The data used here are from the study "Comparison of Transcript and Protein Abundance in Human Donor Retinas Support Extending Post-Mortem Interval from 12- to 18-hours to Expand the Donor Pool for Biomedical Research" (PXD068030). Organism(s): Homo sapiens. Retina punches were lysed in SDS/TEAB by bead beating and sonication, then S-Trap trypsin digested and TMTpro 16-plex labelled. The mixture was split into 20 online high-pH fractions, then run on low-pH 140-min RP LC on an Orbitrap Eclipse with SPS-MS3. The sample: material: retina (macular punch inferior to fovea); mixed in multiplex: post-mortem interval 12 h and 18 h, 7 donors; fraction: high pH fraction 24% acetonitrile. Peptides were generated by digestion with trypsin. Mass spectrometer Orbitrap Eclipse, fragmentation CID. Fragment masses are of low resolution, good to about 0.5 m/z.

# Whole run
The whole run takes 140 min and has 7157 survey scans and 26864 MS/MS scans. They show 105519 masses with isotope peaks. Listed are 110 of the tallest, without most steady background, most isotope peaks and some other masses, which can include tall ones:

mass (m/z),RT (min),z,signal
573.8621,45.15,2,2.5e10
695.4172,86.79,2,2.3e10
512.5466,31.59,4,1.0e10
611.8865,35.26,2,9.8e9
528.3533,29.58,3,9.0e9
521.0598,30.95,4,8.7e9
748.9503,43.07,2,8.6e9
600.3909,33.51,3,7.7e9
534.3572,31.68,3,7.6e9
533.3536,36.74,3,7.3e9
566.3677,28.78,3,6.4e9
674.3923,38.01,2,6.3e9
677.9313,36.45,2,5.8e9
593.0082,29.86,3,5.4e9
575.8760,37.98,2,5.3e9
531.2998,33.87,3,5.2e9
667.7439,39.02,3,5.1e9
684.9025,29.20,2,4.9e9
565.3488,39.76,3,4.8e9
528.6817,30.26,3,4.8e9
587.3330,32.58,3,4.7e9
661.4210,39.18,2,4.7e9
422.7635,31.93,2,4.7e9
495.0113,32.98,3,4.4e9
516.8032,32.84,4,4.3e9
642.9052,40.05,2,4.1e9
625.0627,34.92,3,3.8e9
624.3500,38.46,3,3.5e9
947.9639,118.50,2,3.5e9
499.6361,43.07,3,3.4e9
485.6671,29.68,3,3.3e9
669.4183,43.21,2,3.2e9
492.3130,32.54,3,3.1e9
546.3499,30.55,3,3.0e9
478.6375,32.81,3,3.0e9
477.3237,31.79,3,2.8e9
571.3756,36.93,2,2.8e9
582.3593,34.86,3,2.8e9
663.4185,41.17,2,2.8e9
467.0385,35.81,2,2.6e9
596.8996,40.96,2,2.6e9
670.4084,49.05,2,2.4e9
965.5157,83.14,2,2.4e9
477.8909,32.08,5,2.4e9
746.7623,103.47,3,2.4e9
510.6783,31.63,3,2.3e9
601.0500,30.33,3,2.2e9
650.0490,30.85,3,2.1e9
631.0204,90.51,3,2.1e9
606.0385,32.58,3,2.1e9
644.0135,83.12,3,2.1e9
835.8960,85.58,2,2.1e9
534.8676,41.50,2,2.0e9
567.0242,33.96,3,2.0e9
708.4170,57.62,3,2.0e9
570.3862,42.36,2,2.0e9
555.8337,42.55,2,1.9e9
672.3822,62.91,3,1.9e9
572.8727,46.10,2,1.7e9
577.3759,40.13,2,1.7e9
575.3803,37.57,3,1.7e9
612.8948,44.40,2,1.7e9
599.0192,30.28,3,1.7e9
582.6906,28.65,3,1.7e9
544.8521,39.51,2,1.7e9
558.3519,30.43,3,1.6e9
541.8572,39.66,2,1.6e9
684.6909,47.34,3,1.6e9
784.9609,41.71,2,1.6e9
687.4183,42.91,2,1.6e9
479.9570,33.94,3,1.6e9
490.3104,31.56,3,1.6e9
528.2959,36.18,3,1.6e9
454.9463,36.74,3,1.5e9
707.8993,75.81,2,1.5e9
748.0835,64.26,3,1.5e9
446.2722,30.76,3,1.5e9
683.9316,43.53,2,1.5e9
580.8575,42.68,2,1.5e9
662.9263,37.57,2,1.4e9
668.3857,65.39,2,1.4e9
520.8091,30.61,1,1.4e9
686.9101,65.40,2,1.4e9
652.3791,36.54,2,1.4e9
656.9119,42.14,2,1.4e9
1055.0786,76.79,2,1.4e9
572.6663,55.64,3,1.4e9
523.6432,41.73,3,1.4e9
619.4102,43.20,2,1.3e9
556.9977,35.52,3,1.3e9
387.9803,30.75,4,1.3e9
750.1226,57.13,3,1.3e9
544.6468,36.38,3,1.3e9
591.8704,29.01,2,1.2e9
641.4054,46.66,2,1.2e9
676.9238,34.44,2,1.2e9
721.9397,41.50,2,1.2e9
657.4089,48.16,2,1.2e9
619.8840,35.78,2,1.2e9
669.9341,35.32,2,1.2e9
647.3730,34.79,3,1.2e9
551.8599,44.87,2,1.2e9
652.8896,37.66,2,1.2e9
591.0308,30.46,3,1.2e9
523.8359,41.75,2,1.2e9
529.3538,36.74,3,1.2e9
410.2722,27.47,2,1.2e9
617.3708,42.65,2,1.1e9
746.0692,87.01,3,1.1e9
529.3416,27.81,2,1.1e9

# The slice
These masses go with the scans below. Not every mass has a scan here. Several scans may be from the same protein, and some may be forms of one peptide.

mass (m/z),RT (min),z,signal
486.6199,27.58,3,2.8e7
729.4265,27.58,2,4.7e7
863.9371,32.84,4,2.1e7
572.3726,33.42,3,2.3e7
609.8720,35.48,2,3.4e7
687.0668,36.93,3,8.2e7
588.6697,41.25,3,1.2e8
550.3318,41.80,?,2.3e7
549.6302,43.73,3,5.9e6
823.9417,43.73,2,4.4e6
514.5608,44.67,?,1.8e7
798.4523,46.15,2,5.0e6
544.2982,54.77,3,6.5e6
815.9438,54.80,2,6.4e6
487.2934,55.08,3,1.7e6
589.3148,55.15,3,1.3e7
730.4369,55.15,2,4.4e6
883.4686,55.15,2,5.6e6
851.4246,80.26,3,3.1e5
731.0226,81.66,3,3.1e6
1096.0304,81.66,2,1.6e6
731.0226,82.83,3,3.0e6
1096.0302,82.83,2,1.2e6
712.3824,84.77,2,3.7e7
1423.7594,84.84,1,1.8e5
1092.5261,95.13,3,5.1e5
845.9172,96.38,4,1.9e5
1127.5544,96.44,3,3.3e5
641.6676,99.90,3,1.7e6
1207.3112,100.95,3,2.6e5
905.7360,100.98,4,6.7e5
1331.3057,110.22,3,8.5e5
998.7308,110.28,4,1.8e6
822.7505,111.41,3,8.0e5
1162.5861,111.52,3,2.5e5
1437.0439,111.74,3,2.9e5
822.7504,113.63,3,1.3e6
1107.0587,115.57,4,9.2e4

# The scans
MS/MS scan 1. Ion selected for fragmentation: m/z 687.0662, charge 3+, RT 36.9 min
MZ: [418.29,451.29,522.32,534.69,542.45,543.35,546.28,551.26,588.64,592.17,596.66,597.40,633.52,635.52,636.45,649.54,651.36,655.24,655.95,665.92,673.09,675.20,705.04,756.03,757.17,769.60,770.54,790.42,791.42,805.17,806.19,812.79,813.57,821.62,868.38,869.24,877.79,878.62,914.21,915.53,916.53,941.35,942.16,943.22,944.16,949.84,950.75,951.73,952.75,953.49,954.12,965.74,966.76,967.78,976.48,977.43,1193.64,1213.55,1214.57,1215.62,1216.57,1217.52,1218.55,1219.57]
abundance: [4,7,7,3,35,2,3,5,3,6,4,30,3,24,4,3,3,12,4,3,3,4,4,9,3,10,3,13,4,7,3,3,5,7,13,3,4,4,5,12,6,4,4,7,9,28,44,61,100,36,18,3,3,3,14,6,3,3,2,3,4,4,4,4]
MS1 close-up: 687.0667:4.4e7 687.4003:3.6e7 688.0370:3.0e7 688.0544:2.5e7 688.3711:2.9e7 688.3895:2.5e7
Interpreted peaks:
* 418.29 = b1
* 451.29 = y1
* 522.32 = y2
* 542.45 = y4++
* 546.28 = b2
* 635.52 = y6++
* 651.36 = y3
* 705.04 = b7++
* 769.60 = b8++
* 790.42 = b4
* 791.42 = b4 iso1
* 821.62 = y9++
* 976.48 = b6
* 977.43 = b6 iso1
First choice: [+304.2071]-LQEDADK[+304.2071]EAK[+304.2071] (prob. 99%)
From: Guanine nucleotide-binding protein G(t) subunit alpha-2 (GNAT2, P19087)

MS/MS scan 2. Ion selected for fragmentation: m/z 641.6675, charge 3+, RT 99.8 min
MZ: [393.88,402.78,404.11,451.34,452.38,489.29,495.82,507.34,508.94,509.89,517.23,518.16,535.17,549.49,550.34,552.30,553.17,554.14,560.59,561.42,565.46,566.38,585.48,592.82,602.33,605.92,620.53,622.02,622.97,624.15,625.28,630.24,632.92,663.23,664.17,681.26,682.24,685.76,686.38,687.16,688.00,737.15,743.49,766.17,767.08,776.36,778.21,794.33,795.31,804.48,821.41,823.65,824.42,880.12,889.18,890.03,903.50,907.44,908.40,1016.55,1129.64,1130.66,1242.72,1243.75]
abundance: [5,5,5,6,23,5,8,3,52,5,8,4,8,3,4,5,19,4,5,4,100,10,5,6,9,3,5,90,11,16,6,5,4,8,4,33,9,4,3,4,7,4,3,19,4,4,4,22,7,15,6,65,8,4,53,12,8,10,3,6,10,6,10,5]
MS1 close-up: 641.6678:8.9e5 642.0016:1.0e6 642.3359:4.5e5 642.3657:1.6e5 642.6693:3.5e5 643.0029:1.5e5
Interpreted peaks:
* 452.38 = b6++
* 489.29 = b2-H2O
* 507.34 = b2
* 508.94 = b7++
* 535.17 = y4-H2O
* 553.17 = y4
* 554.14 = y4 iso1
* 565.46 = b8++
* 622.02 = b9++
* 663.23 = y5-H2O
* 681.26 = y5
* 682.24 = y5 iso1
* 766.17 = b11++
* 794.33 = y6
* 795.31 = y6 iso1
* 804.48 = b5
* 823.65 = b12++
* 889.18 = b13++
* 903.50 = b6
* 907.44 = y7
* 908.40 = y7 iso1
* 1016.55 = b7
* 1129.64 = b8
* 1130.66 = b8 iso1
* 1242.72 = b9
* 1243.75 = b9 iso1
First choice: [+304.2071]-SDPSIVLLLQC[+57.0215]DMQ (prob. 99%)
From: Hippocalcin-like protein 4 (HPCAL4, Q9UM19)

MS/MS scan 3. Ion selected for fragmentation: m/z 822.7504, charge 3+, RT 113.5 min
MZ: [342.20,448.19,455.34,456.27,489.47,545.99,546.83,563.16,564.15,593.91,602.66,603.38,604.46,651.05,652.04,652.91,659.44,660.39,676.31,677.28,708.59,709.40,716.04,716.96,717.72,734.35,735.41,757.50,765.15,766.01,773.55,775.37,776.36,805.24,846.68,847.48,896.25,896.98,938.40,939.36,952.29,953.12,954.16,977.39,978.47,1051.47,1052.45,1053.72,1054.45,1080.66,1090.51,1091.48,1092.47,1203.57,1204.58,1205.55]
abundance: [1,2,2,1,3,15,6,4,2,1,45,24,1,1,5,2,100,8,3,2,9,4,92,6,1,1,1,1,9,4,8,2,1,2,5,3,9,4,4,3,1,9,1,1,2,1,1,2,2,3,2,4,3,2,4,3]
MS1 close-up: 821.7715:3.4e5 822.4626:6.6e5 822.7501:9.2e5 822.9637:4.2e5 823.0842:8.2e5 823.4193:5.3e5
Interpreted peaks:
* 448.19 = y4
* 545.99 = y5-NH3
* 546.83 = y5-NH3 iso1
* 563.16 = y5
* 564.15 = y5 iso1
* 676.31 = y6
* 677.28 = y6 iso1
* 708.59 = b9++
* 765.15 = b10++
* 775.37 = y7
* 776.36 = y7 iso1
* 846.68 = b11++
* 896.25 = b12++
* 938.40 = y8
* 939.36 = y8 iso1
* 1053.72 = b15++
First choice: [+304.2071]-NYFEN[+0.9840]TDILIYVIDSADR (prob. 50%) or [+304.2071]-N[+0.9840]YFENTDILIYVIDSADR (prob. 30%)
The peaks do not settle the modification site.
From: ADP-ribosylation factor-like protein 3 (ARL3, P36405), if the peptide is right

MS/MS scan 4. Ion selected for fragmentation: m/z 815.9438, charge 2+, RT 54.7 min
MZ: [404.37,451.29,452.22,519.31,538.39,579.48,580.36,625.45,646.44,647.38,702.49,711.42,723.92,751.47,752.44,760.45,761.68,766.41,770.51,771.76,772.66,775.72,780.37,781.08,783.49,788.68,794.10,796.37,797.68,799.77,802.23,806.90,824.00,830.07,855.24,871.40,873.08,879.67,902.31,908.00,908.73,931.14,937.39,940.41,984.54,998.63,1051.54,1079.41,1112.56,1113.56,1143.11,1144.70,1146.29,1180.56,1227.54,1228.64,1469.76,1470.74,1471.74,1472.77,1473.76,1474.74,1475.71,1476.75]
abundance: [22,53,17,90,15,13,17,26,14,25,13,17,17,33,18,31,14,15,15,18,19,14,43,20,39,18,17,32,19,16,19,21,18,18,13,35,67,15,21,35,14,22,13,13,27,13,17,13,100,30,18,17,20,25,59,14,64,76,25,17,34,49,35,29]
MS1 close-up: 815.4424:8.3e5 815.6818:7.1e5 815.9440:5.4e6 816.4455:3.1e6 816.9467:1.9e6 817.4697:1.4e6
Interpreted peaks:
* 404.37 = b1
* 451.29 = y1
* 452.22 = y1 iso1
* 519.31 = b2
* 580.36 = y2
* 647.38 = b4
* 711.42 = y3
* 760.45 = b5
* 806.90 = precursor-H2O++
* 871.40 = y4
* 984.54 = y5
* 1051.54 = b7
* 1112.56 = y7
* 1113.56 = y7 iso1
* 1180.56 = b8
* 1227.54 = y8
* 1228.64 = y8 iso1
First choice: [+304.2071]-VDGALC[+57.0215]MEK[+304.2071] (prob. 99%)
From: Hemopexin (HPX, P02790)

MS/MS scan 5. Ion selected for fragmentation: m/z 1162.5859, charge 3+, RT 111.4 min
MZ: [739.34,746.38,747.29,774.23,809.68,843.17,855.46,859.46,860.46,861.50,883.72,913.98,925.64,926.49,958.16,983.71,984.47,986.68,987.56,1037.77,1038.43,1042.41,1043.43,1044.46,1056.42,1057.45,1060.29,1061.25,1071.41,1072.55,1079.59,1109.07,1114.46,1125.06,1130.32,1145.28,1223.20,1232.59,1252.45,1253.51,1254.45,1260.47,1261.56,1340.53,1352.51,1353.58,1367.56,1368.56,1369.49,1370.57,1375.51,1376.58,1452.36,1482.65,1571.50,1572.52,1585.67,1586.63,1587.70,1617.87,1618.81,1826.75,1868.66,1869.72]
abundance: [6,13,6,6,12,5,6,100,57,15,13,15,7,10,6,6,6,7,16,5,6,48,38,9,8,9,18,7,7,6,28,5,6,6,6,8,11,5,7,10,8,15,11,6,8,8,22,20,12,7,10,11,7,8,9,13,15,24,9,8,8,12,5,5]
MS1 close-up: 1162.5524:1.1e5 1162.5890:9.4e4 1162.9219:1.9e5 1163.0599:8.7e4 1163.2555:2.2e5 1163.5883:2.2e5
Interpreted peaks:
* 746.38 = b5
* 747.29 = b5 iso1
* 859.46 = b6
* 860.46 = b6 iso1
* 883.72 = b15-H2O++
* 958.16 = b16++
* 986.68 = b17++
* 1042.41 = y9
* 1043.43 = y9 iso1
* 1060.29 = b18++
* 1252.45 = y11
* 1367.56 = y12
* 1368.56 = y12 iso1
First choice: [+304.2071]-EAVAALPPDVTTQSVMGFDPLPPSDTIYSY (prob. 60%)
From: Ribosome quality control complex subunit TCF25 (TCF25, Q9BQ70), if the peptide is right

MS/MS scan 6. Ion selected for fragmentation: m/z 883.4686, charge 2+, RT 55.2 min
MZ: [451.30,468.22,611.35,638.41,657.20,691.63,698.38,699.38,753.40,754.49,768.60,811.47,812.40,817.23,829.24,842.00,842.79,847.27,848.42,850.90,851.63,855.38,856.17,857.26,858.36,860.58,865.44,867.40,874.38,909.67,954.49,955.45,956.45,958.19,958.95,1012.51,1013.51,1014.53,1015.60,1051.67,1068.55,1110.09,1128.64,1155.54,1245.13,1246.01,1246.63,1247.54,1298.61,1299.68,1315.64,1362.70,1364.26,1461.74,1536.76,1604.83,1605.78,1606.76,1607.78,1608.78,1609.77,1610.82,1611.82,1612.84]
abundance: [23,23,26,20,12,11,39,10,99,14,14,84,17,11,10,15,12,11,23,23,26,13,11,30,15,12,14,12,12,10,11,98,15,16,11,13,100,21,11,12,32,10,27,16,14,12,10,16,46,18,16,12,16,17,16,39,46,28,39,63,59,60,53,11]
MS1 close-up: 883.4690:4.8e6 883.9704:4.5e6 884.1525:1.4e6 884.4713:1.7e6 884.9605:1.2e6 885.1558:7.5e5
Interpreted peaks:
* 451.30 = y1
* 468.22 = b1
* 611.35 = y2
* 638.41 = b3
* 698.38 = y3
* 699.38 = y3 iso1
* 753.40 = b4
* 754.49 = b4 iso1
* 811.47 = y4
* 812.40 = y4 iso1
* 874.38 = precursor-H2O++
* 955.45 = b6
* 956.45 = b6 iso1
* 1013.51 = y6
* 1014.53 = y6 iso1
* 1068.55 = b7
* 1128.64 = y7
* 1155.54 = b8
* 1298.61 = y9
* 1299.68 = y9 iso1
* 1315.64 = b9
First choice: [+304.2071]-YGLDSDLSC[+57.0215]K[+304.2071] (prob. 99%)
From: Pigment epithelium-derived factor (SERPINF1, P36955)

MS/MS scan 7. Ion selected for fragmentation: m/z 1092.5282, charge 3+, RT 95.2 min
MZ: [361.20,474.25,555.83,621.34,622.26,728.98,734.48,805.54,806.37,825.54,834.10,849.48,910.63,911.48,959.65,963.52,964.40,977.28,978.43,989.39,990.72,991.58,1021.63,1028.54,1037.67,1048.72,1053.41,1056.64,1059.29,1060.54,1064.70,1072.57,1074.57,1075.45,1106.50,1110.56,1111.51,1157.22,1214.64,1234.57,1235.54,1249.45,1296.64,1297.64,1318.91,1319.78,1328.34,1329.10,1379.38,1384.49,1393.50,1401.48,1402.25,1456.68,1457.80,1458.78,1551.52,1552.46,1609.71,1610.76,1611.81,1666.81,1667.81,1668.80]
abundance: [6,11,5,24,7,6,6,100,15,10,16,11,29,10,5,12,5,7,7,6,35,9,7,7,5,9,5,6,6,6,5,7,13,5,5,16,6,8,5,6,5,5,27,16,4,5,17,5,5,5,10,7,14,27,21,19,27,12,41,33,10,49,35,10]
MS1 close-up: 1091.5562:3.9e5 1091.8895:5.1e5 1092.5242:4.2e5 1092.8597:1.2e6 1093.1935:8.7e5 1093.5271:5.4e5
Interpreted peaks:
* 361.20 = y2
* 474.25 = y3
* 555.83 = b7++
* 621.34 = y4
* 622.26 = y4 iso1
* 734.48 = y5
* 805.54 = y12++
* 834.10 = b12++
* 849.48 = y6 or b5
* 910.63 = y14++
* 963.52 = b6
* 964.40 = b6 iso1
* 990.72 = y15++
* 1021.63 = b15++
* 1074.57 = y17-H2O++
* 1106.50 = y8
* 1110.56 = b7
* 1111.51 = b7 iso1
* 1157.22 = y18++
* 1234.57 = y9
* 1235.54 = y9 iso1
* 1296.64 = b9
* 1297.64 = b9 iso1
* 1328.34 = b20++
* 1456.68 = b10
* 1457.80 = b10 iso1
* 1551.52 = b23++
* 1609.71 = y12
* 1610.76 = y12 iso1
* 1666.81 = b12
* 1667.81 = b12 iso1
First choice: [+304.2071]-EINSTNFGEC[+57.0215]PIPDYQEQDIFLWR (prob. 99%)
From: Membrane-associated guanylate kinase, WW and PDZ domain-containing protein 1 (MAGI1, Q96QZ7)

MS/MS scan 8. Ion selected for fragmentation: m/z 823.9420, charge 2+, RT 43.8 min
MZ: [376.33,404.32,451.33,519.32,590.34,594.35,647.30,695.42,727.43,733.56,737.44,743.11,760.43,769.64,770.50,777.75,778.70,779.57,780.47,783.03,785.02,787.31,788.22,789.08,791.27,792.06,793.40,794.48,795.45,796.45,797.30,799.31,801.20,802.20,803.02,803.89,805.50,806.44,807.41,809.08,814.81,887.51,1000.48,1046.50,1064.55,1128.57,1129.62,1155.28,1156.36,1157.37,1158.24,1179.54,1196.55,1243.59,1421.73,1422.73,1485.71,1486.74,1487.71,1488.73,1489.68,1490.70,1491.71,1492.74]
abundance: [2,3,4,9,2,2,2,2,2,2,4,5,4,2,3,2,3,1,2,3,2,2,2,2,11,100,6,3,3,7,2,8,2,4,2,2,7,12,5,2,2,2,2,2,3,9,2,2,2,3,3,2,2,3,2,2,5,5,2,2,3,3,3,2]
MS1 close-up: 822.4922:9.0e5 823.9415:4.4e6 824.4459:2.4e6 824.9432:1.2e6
Against scan 4, the neutral mass is about 16.00 Da heavier. The peaks in common include that scan's b1, b2, b4, b5 and y1. Moved by the same mass: that scan's b8 to 1196.55, y3 to 727.43, y4 to 887.51, y7 to 1128.57, y8 to 1243.59.
Interpreted peaks:
* 376.33 = a1
* 404.32 = b1
* 451.33 = y1
* 519.32 = b2
* 647.30 = b4
* 727.43 = y3
* 760.43 = b5
* 887.51 = y4
* 1128.57 = y7
* 1129.62 = y7 iso1
* 1196.55 = b8
* 1243.59 = y8
First choice: [+304.2071]-VDGALC[+57.0215]M[+15.9949]EK[+304.2071] (prob. 90%)
From: Hemopexin (HPX, P02790)

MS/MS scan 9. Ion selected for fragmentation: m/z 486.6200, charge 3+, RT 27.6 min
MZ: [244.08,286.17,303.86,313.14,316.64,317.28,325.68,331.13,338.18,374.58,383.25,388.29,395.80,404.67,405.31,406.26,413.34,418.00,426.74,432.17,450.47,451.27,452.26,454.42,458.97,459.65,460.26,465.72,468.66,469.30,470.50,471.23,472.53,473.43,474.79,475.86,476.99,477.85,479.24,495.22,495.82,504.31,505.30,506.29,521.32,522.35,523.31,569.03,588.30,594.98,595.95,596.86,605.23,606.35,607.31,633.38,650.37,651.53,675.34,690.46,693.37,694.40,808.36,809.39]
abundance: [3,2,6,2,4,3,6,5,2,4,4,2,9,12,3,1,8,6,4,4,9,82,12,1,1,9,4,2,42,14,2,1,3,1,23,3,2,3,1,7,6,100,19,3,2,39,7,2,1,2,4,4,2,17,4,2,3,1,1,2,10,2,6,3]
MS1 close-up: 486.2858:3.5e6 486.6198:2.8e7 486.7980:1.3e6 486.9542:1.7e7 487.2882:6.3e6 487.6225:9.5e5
Interpreted peaks:
* 383.25 = y4++
* 395.80 = b5-H2O++
* 404.67 = b5++
* 426.74 = y5++
* 451.27 = y1
* 452.26 = y1 iso1
* 459.65 = b6-H2O++
* 468.66 = b6++
* 504.31 = b7++ or y2-H2O
* 522.35 = y2
* 523.31 = y2 iso1
* 606.35 = b3
* 607.31 = b3 iso1
* 633.38 = y3-NH3
* 650.37 = y3
* 651.53 = y3 iso1
* 693.37 = b4
* 694.40 = b4 iso1
* 808.36 = b5
* 809.39 = b5 iso1
First choice: [+304.2071]-TVTSDQAK[+304.2071] (prob. 99%)
From: Protein MGARP (MGARP, Q8TDB4)

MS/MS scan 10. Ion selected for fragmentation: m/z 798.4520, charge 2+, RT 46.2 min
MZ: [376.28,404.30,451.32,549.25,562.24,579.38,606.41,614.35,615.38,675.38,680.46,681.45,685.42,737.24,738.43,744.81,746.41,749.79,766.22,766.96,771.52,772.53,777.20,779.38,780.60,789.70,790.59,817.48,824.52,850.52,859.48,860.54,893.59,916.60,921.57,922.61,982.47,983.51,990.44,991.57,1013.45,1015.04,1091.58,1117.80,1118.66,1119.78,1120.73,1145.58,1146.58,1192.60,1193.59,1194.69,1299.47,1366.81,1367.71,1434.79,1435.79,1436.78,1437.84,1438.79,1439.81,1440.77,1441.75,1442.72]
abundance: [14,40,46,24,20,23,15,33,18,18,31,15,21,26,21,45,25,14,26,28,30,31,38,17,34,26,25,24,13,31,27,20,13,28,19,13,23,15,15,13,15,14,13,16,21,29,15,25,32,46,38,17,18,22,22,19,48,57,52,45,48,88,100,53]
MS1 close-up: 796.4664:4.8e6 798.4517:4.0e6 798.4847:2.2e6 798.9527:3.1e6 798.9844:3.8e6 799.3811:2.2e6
Interpreted peaks:
* 376.28 = a1
* 404.30 = b1
* 451.32 = y1
* 606.41 = b3
* 614.35 = y2
* 685.42 = y3
* 772.53 = y4
* 789.70 = precursor-H2O++
* 824.52 = b5
* 859.48 = y5
* 982.47 = b7
* 983.51 = b7 iso1
* 990.44 = y6
* 1091.58 = y7
* 1145.58 = b8
* 1192.60 = y8
* 1193.59 = y8 iso1
First choice: [+304.2071]-VTTMSSAYK[+304.2071] (prob. 99%)
From: E3 ubiquitin-protein ligase TRIM36 (TRIM36, Q9NQ86)

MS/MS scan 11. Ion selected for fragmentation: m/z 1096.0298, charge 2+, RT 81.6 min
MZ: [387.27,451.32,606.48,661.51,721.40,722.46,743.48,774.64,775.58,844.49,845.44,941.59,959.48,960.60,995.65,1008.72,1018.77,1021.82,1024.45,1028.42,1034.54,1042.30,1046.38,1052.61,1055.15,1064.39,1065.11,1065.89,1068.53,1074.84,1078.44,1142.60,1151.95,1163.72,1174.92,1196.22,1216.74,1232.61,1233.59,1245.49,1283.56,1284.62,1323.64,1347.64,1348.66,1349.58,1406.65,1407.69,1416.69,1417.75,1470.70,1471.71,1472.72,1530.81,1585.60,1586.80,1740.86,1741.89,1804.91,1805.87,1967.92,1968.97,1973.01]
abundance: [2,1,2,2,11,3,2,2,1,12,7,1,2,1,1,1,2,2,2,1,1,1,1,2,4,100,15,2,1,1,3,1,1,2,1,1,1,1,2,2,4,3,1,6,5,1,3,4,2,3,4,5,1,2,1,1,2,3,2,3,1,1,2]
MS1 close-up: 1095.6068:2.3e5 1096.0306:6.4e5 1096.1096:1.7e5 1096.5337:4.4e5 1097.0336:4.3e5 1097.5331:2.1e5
Interpreted peaks:
* 387.27 = y3
* 721.40 = b4
* 722.46 = b4 iso1
* 743.48 = y7
* 844.49 = y8
* 845.44 = y8 iso1
* 1163.72 = y11
* 1232.61 = b8
* 1347.64 = b9
* 1348.66 = b9 iso1
* 1470.70 = y13
* 1804.91 = b14
First choice: [+304.2071]-GMLDM[+15.9949]C[+57.0215]GFDTGALDVIR (prob. 90%)
From: RNA-binding protein RO60 (RO60, P10155)

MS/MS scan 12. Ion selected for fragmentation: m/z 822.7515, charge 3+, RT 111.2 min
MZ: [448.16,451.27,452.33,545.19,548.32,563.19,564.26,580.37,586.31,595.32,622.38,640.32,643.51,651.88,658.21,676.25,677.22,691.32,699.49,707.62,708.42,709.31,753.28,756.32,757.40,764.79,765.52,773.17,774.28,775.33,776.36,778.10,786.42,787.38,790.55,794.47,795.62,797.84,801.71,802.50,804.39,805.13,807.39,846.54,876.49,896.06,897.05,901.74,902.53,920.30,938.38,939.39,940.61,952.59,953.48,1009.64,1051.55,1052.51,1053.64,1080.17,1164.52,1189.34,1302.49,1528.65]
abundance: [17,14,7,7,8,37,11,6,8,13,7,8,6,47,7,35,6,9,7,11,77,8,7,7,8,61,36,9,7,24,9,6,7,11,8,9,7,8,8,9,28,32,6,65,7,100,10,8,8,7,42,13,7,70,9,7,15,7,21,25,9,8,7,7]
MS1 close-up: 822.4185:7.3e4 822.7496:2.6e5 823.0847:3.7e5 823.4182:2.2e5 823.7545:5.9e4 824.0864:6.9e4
Interpreted peaks:
* 448.16 = y4
* 545.19 = y5-H2O
* 563.19 = y5
* 564.26 = y5 iso1
* 595.32 = b7++
* 651.88 = b8++
* 658.21 = y6-H2O
* 676.25 = y6
* 677.22 = y6 iso1
* 699.49 = b9-H2O++
* 708.42 = b9++
* 757.40 = y7-H2O
* 764.79 = b10++
* 775.33 = y7
* 776.36 = y7 iso1
* 804.39 = y14++
* 846.54 = b11++
* 896.06 = b12++
* 920.30 = y8-H2O
* 938.38 = y8
* 939.39 = y8 iso1
* 952.59 = b13++
* 1051.55 = y9
* 1052.51 = y9 iso1
* 1053.64 = b15++
* 1080.17 = b16-H2O++
* 1164.52 = y10
* 1189.34 = b7
* 1302.49 = b8
* 1528.65 = b10
First choice: [+304.2071]-N[+0.9840]YFENTDILIYVIDSADR (prob. 75%) or [+304.2071]-NYFEN[+0.9840]TDILIYVIDSADR (prob. 20%)
The peaks do not settle the modification site.
From: ADP-ribosylation factor-like protein 3 (ARL3, P36405)

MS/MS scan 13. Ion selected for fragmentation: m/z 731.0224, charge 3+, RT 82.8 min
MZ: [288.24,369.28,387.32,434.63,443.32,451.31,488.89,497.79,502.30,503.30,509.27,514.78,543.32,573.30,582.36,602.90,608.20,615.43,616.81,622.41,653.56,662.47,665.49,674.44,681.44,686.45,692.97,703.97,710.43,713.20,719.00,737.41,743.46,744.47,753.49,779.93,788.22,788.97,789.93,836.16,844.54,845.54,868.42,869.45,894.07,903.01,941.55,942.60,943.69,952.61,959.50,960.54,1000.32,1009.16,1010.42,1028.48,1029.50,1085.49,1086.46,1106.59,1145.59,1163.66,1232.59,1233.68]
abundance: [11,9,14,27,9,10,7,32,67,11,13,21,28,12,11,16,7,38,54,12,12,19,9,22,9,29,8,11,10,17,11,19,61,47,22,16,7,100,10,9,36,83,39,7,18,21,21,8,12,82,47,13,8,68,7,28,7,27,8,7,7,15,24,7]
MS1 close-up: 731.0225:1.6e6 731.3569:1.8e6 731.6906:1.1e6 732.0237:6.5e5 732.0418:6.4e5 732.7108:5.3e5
The same neutral mass as scan 11, at another charge. A modification may sit on another residue here, which would move the fragments between the two sites. The peaks in common include scan 11's b8, y3, y7, y8 and y11.
Interpreted peaks:
* 288.24 = y2
* 369.28 = y3-H2O or b4++
* 387.32 = y3
* 502.30 = y4
* 503.30 = y4 iso1
* 509.27 = b2
* 573.30 = y11-H2O++
* 582.36 = y11++
* 615.43 = y5
* 616.81 = b8++
* 622.41 = b3
* 662.47 = y12++
* 665.49 = b9-H2O++
* 674.44 = b9++
* 686.45 = y6
* 719.00 = y13-H2O++
* 737.41 = b4
* 743.46 = y7
* 753.49 = b11++
* 779.93 = b12-H2O++
* 788.97 = b12++
* 844.54 = y8
* 845.54 = b13++
* 868.42 = b5
* 869.45 = b5 iso1
* 894.07 = b14-H2O++
* 903.01 = b14++
* 941.55 = y9-H2O
* 942.60 = y9-H2O iso1
* 943.69 = b15-H2O++
* 952.61 = b15++
* 959.50 = y9
* 960.54 = y9 iso1
* 1009.16 = b16++
* 1010.42 = b6-H2O
* 1028.48 = b6
* 1029.50 = b6 iso1
* 1085.49 = b7
* 1086.46 = b7 iso1
* 1106.59 = y10
* 1145.59 = y11-H2O
* 1163.66 = y11
* 1232.59 = b8
* 1233.68 = b8 iso1
First choice: [+304.2071]-GM[+15.9949]LDMC[+57.0215]GFDTGALDVIR (prob. 99%)
From: RNA-binding protein RO60 (RO60, P10155)

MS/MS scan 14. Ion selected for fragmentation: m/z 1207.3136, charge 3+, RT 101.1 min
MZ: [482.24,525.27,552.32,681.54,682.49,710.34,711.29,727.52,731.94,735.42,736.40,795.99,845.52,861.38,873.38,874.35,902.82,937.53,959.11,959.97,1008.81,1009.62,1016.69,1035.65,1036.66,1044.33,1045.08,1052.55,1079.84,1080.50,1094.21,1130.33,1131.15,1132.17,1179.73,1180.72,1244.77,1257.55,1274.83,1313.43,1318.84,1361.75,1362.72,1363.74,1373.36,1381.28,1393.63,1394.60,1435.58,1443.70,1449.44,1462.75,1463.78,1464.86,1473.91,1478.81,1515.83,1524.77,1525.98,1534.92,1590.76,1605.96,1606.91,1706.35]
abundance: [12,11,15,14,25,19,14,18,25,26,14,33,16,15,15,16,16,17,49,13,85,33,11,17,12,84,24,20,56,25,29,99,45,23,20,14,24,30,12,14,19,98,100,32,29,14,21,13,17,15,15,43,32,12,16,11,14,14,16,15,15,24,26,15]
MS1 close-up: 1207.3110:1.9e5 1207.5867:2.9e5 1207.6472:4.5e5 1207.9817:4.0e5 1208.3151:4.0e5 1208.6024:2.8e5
Interpreted peaks:
* 525.27 = b2
* 552.32 = y2
* 681.54 = y10++
* 731.94 = y11++
* 735.42 = b4
* 736.40 = b4 iso1
* 902.82 = b14++
* 937.53 = y6
* 959.11 = b15++
* 1008.81 = b16++
* 1044.33 = b17++
* 1052.55 = y7
* 1079.84 = b18++
* 1130.33 = b19++
* 1361.75 = y10
* 1362.72 = y10 iso1
* 1393.63 = b10
* 1443.70 = y25++
* 1462.75 = y11
* 1463.78 = y11 iso1
* 1515.83 = y12-H2O
* 1525.98 = b27-H2O++
* 1534.92 = b27++
First choice: [+304.2071]-GYPLPDDSEDPVVDIVAATPVIN[+0.9840]GQSLTK[+304.2071] (prob. 90%)
From: Membrane-associated guanylate kinase, WW and PDZ domain-containing protein 3 (MAGI3, Q5TCQ9)

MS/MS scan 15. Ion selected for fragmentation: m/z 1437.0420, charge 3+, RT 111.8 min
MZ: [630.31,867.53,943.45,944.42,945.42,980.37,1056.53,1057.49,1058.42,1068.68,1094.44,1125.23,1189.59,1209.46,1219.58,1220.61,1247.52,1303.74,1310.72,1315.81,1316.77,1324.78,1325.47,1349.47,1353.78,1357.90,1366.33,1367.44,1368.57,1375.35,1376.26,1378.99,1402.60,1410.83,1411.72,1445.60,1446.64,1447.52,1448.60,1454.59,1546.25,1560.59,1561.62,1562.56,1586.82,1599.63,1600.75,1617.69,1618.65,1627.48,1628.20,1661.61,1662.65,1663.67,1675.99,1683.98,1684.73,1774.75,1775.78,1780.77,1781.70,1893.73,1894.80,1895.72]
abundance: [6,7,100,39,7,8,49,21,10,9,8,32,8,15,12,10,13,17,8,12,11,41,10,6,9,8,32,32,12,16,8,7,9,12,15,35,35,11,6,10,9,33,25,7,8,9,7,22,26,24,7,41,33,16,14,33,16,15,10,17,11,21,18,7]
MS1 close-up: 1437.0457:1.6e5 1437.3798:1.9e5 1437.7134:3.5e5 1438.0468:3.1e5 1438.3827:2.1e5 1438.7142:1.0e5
Interpreted peaks:
* 630.31 = y5
* 867.53 = b5
* 943.45 = y8
* 944.42 = y8 iso1
* 980.37 = b6
* 1056.53 = y9
* 1057.49 = y9 iso1
* 1068.68 = b16++
* 1094.44 = b7
* 1125.23 = b17++
* 1189.59 = b18++
* 1209.46 = b8
* 1219.58 = y10
* 1220.61 = y10 iso1
* 1315.81 = b20-H2O++
* 1324.78 = b20++
* 1349.47 = b10-H2O
* 1366.33 = b21-H2O++
* 1375.35 = b21++
* 1445.60 = y12
* 1446.64 = y12 iso1
* 1454.59 = b11
* 1560.59 = y13
* 1561.62 = y13 iso1
* 1617.69 = b12
* 1618.65 = b25-NH3++ or b25-H2O++
* 1627.48 = b25++
* 1661.61 = y14
* 1662.65 = y14 iso1
* 1683.98 = b26++
* 1774.75 = y15
* 1780.77 = b13
* 1781.70 = b13 iso1
* 1893.73 = b14
* 1894.80 = b14 iso1
First choice: [+304.2071]-AAEYQLNDSASYYLNQLER[+0.9840]ITDPEYLPSEQDVLR (prob. 90%)
From: Guanine nucleotide-binding protein G(t) subunit alpha-2 (GNAT2, P19087)

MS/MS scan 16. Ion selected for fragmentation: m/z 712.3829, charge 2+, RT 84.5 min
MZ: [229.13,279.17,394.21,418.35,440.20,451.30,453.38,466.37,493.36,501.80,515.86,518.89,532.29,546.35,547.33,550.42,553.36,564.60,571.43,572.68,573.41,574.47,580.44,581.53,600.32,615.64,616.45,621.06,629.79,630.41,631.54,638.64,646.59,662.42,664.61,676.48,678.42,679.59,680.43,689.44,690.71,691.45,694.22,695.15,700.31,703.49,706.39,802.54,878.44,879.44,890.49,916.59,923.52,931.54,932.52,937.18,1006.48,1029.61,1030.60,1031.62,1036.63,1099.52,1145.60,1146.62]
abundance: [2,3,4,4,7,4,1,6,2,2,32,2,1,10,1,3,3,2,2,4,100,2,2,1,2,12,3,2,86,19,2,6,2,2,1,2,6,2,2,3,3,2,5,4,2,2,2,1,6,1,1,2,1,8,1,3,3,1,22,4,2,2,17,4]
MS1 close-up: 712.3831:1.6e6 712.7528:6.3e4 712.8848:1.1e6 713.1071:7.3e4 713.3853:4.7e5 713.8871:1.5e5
Interpreted peaks:
* 279.17 = y2
* 394.21 = y3
* 418.35 = b1
* 493.36 = y4
* 546.35 = b2
* 547.33 = b2 iso1
* 678.42 = a3
* 689.44 = b3-NH3
* 703.49 = precursor-H2O++
* 878.44 = y7
* 879.44 = y7 iso1
* 931.54 = b5
* 932.52 = b5 iso1
* 1006.48 = y8
* 1030.60 = b6
* 1031.62 = b6 iso1
* 1145.60 = b7
* 1146.62 = b7 iso1
First choice: [+304.2071]-LQC[+57.0215]PQVDLF (prob. 99%)
From: Aflatoxin B1 aldehyde reductase member 2 (AKR7A2, O43488)

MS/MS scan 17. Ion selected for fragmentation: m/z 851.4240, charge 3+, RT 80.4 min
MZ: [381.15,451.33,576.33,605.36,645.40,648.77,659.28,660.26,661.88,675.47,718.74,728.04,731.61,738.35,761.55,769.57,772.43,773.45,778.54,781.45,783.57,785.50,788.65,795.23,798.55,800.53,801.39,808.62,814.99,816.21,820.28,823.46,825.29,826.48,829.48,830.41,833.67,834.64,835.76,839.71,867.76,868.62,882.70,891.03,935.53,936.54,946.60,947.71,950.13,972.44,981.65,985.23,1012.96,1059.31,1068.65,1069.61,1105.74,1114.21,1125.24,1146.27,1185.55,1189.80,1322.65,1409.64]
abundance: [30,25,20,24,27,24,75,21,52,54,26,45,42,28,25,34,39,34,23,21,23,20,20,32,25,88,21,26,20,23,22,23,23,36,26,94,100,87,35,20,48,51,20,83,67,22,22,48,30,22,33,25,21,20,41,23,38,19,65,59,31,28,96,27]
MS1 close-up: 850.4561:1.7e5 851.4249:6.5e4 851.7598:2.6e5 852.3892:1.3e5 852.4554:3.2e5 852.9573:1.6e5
Compared with scan 15, this peptide measures about 1756.85 Da lighter. The peaks in common include that scan's b16++, b17++ and b18++.
Interpreted peaks:
* 576.33 = b3
* 648.77 = b9++
* 659.28 = y5
* 660.26 = y5 iso1
* 675.47 = b10-H2O++
* 728.04 = b11++
* 772.43 = y6
* 800.53 = b12-H2O++
* 891.03 = b13++
* 935.53 = y7
* 936.54 = y7 iso1
* 947.71 = b14++
* 1068.65 = b16++
* 1125.24 = b17++
* 1185.55 = y9
* 1189.80 = b18++
First choice: [+304.2071]-AAEYQLNDSASYYLNQLER (prob. 90%)
From: Guanine nucleotide-binding protein G(t) subunit alpha-2 (GNAT2, P19087)

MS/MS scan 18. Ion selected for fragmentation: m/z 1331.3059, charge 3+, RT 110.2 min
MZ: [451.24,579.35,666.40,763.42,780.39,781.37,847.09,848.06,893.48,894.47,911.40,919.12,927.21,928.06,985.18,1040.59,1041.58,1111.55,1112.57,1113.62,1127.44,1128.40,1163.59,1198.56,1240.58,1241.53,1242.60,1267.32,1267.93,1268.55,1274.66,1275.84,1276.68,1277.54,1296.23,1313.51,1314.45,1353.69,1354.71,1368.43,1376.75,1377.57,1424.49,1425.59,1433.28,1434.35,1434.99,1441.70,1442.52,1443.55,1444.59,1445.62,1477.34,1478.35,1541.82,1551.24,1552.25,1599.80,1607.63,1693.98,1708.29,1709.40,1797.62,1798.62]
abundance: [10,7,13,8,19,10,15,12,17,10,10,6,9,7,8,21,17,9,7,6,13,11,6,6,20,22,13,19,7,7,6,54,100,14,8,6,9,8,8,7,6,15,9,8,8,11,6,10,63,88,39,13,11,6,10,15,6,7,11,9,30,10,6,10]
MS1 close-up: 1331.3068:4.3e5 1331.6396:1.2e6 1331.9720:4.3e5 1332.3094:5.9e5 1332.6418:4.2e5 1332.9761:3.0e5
Interpreted peaks:
* 451.24 = y1
* 579.35 = y2
* 666.40 = y3
* 763.42 = y4-NH3
* 780.39 = y4
* 781.37 = y4 iso1
* 847.09 = y12++
* 893.48 = y5
* 894.47 = y5 iso1
* 911.40 = b6
* 927.21 = y13++
* 1040.59 = y6
* 1041.58 = y6 iso1
* 1111.55 = y7
* 1112.57 = y7 iso1
* 1127.44 = b8
* 1128.40 = b8 iso1
* 1240.58 = y8
* 1275.84 = y19++
* 1313.51 = b9
* 1353.69 = y9
* 1354.71 = y9 iso1
* 1376.75 = b21++
* 1433.28 = y21++
* 1442.52 = b10
* 1797.62 = b13
First choice: [+304.2071]-GFTDADN[+0.9840]TWEPEENLDC[+57.0215]PELIEAFLNSQK[+304.2071] (prob. 95%)
From: Chromobox protein homolog 3 (CBX3, Q13185)

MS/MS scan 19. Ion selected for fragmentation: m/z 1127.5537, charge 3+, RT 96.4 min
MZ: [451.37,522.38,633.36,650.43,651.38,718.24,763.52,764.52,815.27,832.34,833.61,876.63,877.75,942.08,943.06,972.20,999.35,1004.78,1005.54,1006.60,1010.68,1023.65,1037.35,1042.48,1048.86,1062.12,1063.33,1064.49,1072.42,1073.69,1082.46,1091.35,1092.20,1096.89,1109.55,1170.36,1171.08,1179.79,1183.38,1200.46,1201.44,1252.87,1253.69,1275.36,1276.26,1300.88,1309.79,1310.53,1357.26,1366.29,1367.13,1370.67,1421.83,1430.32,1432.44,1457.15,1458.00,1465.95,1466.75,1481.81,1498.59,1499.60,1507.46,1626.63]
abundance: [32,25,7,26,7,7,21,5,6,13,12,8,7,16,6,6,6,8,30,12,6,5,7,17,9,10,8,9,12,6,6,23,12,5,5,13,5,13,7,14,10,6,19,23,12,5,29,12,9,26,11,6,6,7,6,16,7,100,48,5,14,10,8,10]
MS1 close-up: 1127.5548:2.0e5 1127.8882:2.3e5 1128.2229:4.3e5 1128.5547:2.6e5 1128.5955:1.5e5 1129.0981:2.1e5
Interpreted peaks:
* 451.37 = y1
* 522.38 = y2
* 633.36 = y3-NH3
* 650.43 = y3
* 651.38 = y3 iso1
* 718.24 = b6
* 763.52 = y4
* 764.52 = y4 iso1
* 815.27 = b7-NH3
* 832.34 = b7
* 876.63 = y5
* 942.08 = y14++
* 1005.54 = y6
* 1006.60 = y6 iso1
* 1042.48 = b9
* 1091.35 = y17++
* 1170.36 = y19++
* 1179.79 = b22-H2O++
* 1200.46 = b11
* 1201.44 = b11 iso1
* 1275.36 = y21++
* 1309.79 = b24++
* 1357.26 = b25-H2O++
* 1366.29 = b25++
* 1370.67 = b13
* 1430.32 = b26++
* 1457.15 = b27-H2O++ or b27-NH3++
* 1465.95 = b27++
* 1481.81 = y10
* 1498.59 = b14
* 1499.60 = b14 iso1
* 1626.63 = b16
First choice: C[+57.0215]DQDAQNPLSAGLQGAC[+57.0215]LM[+15.9949]ETVELLQAK[+304.2071] (prob. 99%)
From: Dynactin subunit 2 (DCTN2, Q13561)

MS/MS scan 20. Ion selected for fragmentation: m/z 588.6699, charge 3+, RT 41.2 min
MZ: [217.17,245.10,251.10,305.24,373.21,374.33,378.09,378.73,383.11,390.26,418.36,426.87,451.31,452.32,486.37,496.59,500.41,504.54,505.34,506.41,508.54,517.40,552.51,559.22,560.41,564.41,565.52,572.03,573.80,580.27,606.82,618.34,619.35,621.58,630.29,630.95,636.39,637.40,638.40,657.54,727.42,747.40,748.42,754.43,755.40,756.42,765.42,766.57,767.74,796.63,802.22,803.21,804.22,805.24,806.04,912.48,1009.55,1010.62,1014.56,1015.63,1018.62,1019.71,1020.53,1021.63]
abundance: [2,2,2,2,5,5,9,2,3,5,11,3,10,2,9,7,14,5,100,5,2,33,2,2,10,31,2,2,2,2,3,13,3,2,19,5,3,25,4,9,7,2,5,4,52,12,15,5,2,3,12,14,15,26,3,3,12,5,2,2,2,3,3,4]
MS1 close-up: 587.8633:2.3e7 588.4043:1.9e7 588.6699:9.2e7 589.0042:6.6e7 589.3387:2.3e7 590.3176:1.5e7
Interpreted peaks:
* 378.09 = b4++
* 426.87 = b5++
* 451.31 = y1
* 452.32 = y1 iso1
* 500.41 = b6++
* 505.34 = y6++ or b2
* 564.41 = b7++
* 573.80 = y7++
* 580.27 = y2
* 618.34 = b3
* 630.29 = y8++
* 637.40 = y3
* 638.40 = y3 iso1
* 657.54 = b9++
* 747.40 = y4-H2O
* 748.42 = y4-NH3
* 755.40 = b4
* 756.42 = b4 iso1
* 765.42 = y4
* 766.57 = y4 iso1
* 912.48 = y5
* 1009.55 = y6
* 1010.62 = y6 iso1
First choice: [+304.2071]-AEIHPFQGEK[+304.2071] (prob. 99%)
From: Protein MGARP (MGARP, Q8TDB4)

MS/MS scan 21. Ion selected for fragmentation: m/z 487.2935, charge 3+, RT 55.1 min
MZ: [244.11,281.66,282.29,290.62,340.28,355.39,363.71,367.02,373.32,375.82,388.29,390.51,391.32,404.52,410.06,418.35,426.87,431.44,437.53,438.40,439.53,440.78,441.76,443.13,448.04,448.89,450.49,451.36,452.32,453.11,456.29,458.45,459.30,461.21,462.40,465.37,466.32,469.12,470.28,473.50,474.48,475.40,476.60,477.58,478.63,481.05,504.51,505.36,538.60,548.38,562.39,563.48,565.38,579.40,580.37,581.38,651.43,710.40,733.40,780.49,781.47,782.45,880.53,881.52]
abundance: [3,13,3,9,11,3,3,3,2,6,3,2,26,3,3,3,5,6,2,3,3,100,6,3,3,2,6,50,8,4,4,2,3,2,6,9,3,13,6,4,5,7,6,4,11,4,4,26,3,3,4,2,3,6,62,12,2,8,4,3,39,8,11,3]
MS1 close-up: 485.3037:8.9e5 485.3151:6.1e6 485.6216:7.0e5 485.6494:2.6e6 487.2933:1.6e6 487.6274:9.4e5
Interpreted peaks:
* 290.62 = y2++
* 340.28 = y3++
* 375.82 = y4++
* 391.32 = b4++
* 451.36 = y1
* 452.32 = y1 iso1
* 505.36 = b6++
* 562.39 = y2-H2O
* 580.37 = y2
* 710.40 = b3
* 781.47 = b4
* 782.45 = b4 iso1
* 880.53 = b5
* 881.52 = b5 iso1
First choice: [+304.2071]-YLEAVEK[+304.2071] (prob. 99%)
From: RNA-binding protein RO60 (RO60, P10155)

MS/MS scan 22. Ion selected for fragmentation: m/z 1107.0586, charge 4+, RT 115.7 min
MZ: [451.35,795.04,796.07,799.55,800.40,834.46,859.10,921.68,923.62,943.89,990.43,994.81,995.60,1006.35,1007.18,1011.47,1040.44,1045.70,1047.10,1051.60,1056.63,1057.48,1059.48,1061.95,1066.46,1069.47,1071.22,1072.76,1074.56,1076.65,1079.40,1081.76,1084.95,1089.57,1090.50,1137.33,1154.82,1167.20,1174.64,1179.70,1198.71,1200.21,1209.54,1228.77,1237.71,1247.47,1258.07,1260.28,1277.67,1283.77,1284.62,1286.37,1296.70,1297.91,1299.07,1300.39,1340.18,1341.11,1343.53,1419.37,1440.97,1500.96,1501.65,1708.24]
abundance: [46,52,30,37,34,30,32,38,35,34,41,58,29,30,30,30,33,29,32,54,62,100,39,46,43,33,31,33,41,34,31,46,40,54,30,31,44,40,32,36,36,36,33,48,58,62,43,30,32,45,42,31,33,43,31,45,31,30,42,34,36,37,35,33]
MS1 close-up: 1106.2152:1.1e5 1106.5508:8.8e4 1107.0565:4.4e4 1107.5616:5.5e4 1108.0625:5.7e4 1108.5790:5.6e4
Interpreted peaks:
* 451.35 = y1
* 799.55 = b5
* 1011.47 = b7
* 1081.76 = y6
* 1237.71 = b19++
* 1296.70 = y8
* 1501.65 = b24++
* 1708.24 = y26++
First choice: [+304.2071]-ATPPQIVN[+0.9840]GDQYC[+57.0215]GDYELFVEAVEQNTLQEFLK[+304.2071] (prob. 50%)
From: SH3 domain-binding glutamic acid-rich-like protein 3 (SH3BGRL3, Q9H299), if the peptide is right

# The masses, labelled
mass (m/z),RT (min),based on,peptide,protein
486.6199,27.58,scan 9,[+304.2071]-TVTSDQAK[+304.2071],MGARP
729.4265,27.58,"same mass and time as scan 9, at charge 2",[+304.2071]-TVTSDQAK[+304.2071],MGARP
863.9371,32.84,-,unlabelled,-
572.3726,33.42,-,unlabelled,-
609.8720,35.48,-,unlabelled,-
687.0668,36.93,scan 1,[+304.2071]-LQEDADK[+304.2071]EAK[+304.2071],GNAT2
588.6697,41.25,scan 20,[+304.2071]-AEIHPFQGEK[+304.2071],MGARP
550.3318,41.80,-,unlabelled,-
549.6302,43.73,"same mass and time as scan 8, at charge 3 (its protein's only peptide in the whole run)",[+304.2071]-VDGALC[+57.0215]M[+15.9949]EK[+304.2071],HPX (rests on one peptide)
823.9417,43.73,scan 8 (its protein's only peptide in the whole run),[+304.2071]-VDGALC[+57.0215]M[+15.9949]EK[+304.2071],HPX (rests on one peptide)
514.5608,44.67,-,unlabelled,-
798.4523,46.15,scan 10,[+304.2071]-VTTMSSAYK[+304.2071],TRIM36
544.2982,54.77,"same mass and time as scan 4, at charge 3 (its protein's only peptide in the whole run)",[+304.2071]-VDGALC[+57.0215]MEK[+304.2071],HPX (rests on one peptide)
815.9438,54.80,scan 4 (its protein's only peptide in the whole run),[+304.2071]-VDGALC[+57.0215]MEK[+304.2071],HPX (rests on one peptide)
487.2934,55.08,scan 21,[+304.2071]-YLEAVEK[+304.2071],RO60
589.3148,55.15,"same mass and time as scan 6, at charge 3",[+304.2071]-YGLDSDLSC[+57.0215]K[+304.2071],SERPINF1
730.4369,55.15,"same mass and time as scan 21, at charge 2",[+304.2071]-YLEAVEK[+304.2071],RO60
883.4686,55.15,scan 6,[+304.2071]-YGLDSDLSC[+57.0215]K[+304.2071],SERPINF1
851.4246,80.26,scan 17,[+304.2071]-AAEYQLNDSASYYLNQLER,GNAT2
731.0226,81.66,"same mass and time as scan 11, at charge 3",[+304.2071]-GMLDM[+15.9949]C[+57.0215]GFDTGALDVIR,RO60
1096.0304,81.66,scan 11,[+304.2071]-GMLDM[+15.9949]C[+57.0215]GFDTGALDVIR,RO60
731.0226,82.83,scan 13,[+304.2071]-GM[+15.9949]LDMC[+57.0215]GFDTGALDVIR,RO60
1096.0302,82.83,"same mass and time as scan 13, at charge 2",[+304.2071]-GM[+15.9949]LDMC[+57.0215]GFDTGALDVIR,RO60
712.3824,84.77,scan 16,[+304.2071]-LQC[+57.0215]PQVDLF,AKR7A2
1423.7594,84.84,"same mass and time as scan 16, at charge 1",[+304.2071]-LQC[+57.0215]PQVDLF,AKR7A2
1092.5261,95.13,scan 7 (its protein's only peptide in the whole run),[+304.2071]-EINSTNFGEC[+57.0215]PIPDYQEQDIFLWR,MAGI1 (rests on one peptide)
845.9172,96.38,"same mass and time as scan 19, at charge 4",C[+57.0215]DQDAQNPLSAGLQGAC[+57.0215]LM[+15.9949]ETVELLQAK[+304.2071],DCTN2
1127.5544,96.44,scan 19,C[+57.0215]DQDAQNPLSAGLQGAC[+57.0215]LM[+15.9949]ETVELLQAK[+304.2071],DCTN2
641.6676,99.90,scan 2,[+304.2071]-SDPSIVLLLQC[+57.0215]DMQ,HPCAL4
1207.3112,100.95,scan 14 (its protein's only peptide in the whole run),[+304.2071]-GYPLPDDSEDPVVDIVAATPVIN[+0.9840]GQSLTK[+304.2071],MAGI3 (rests on one peptide)
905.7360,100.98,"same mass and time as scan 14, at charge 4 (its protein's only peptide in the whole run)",[+304.2071]-GYPLPDDSEDPVVDIVAATPVIN[+0.9840]GQSLTK[+304.2071],MAGI3 (rests on one peptide)
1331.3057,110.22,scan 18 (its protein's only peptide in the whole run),[+304.2071]-GFTDADN[+0.9840]TWEPEENLDC[+57.0215]PELIEAFLNSQK[+304.2071],CBX3 (rests on one peptide)
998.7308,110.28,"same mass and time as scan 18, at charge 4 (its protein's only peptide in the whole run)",[+304.2071]-GFTDADN[+0.9840]TWEPEENLDC[+57.0215]PELIEAFLNSQK[+304.2071],CBX3 (rests on one peptide)
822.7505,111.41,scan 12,[+304.2071]-N[+0.9840]YFENTDILIYVIDSADR (site uncertain),ARL3
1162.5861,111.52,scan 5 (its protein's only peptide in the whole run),[+304.2071]-EAVAALPPDVTTQSVMGFDPLPPSDTIYSY (uncertain),"TCF25, if the peptide is right (rests on one peptide)"
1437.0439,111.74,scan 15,[+304.2071]-AAEYQLNDSASYYLNQLER[+0.9840]ITDPEYLPSEQDVLR,GNAT2
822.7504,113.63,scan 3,[+304.2071]-NYFEN[+0.9840]TDILIYVIDSADR (uncertain),"ARL3, if the peptide is right"
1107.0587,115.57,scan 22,[+304.2071]-ATPPQIVN[+0.9840]GDQYC[+57.0215]GDYELFVEAVEQNTLQEFLK[+304.2071] (uncertain),"SH3BGRL3, if the peptide is right"

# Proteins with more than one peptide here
- Scans 1, 15 and 17: 3 peptides of Guanine nucleotide-binding protein G(t) subunit alpha-2 (GNAT2, P19087). These scans cover residues 23-32 and 143-176 of its 354 residues.
- Scans 9 and 20: 2 peptides of Protein MGARP (MGARP, Q8TDB4). These scans cover residues 66-73 and 87-96 of its 240 residues.
- Scans 11, 13 and 21: 2 peptides of RNA-binding protein RO60 (RO60, P10155). These scans cover residues 228-234 and 515-531 of its 538 residues.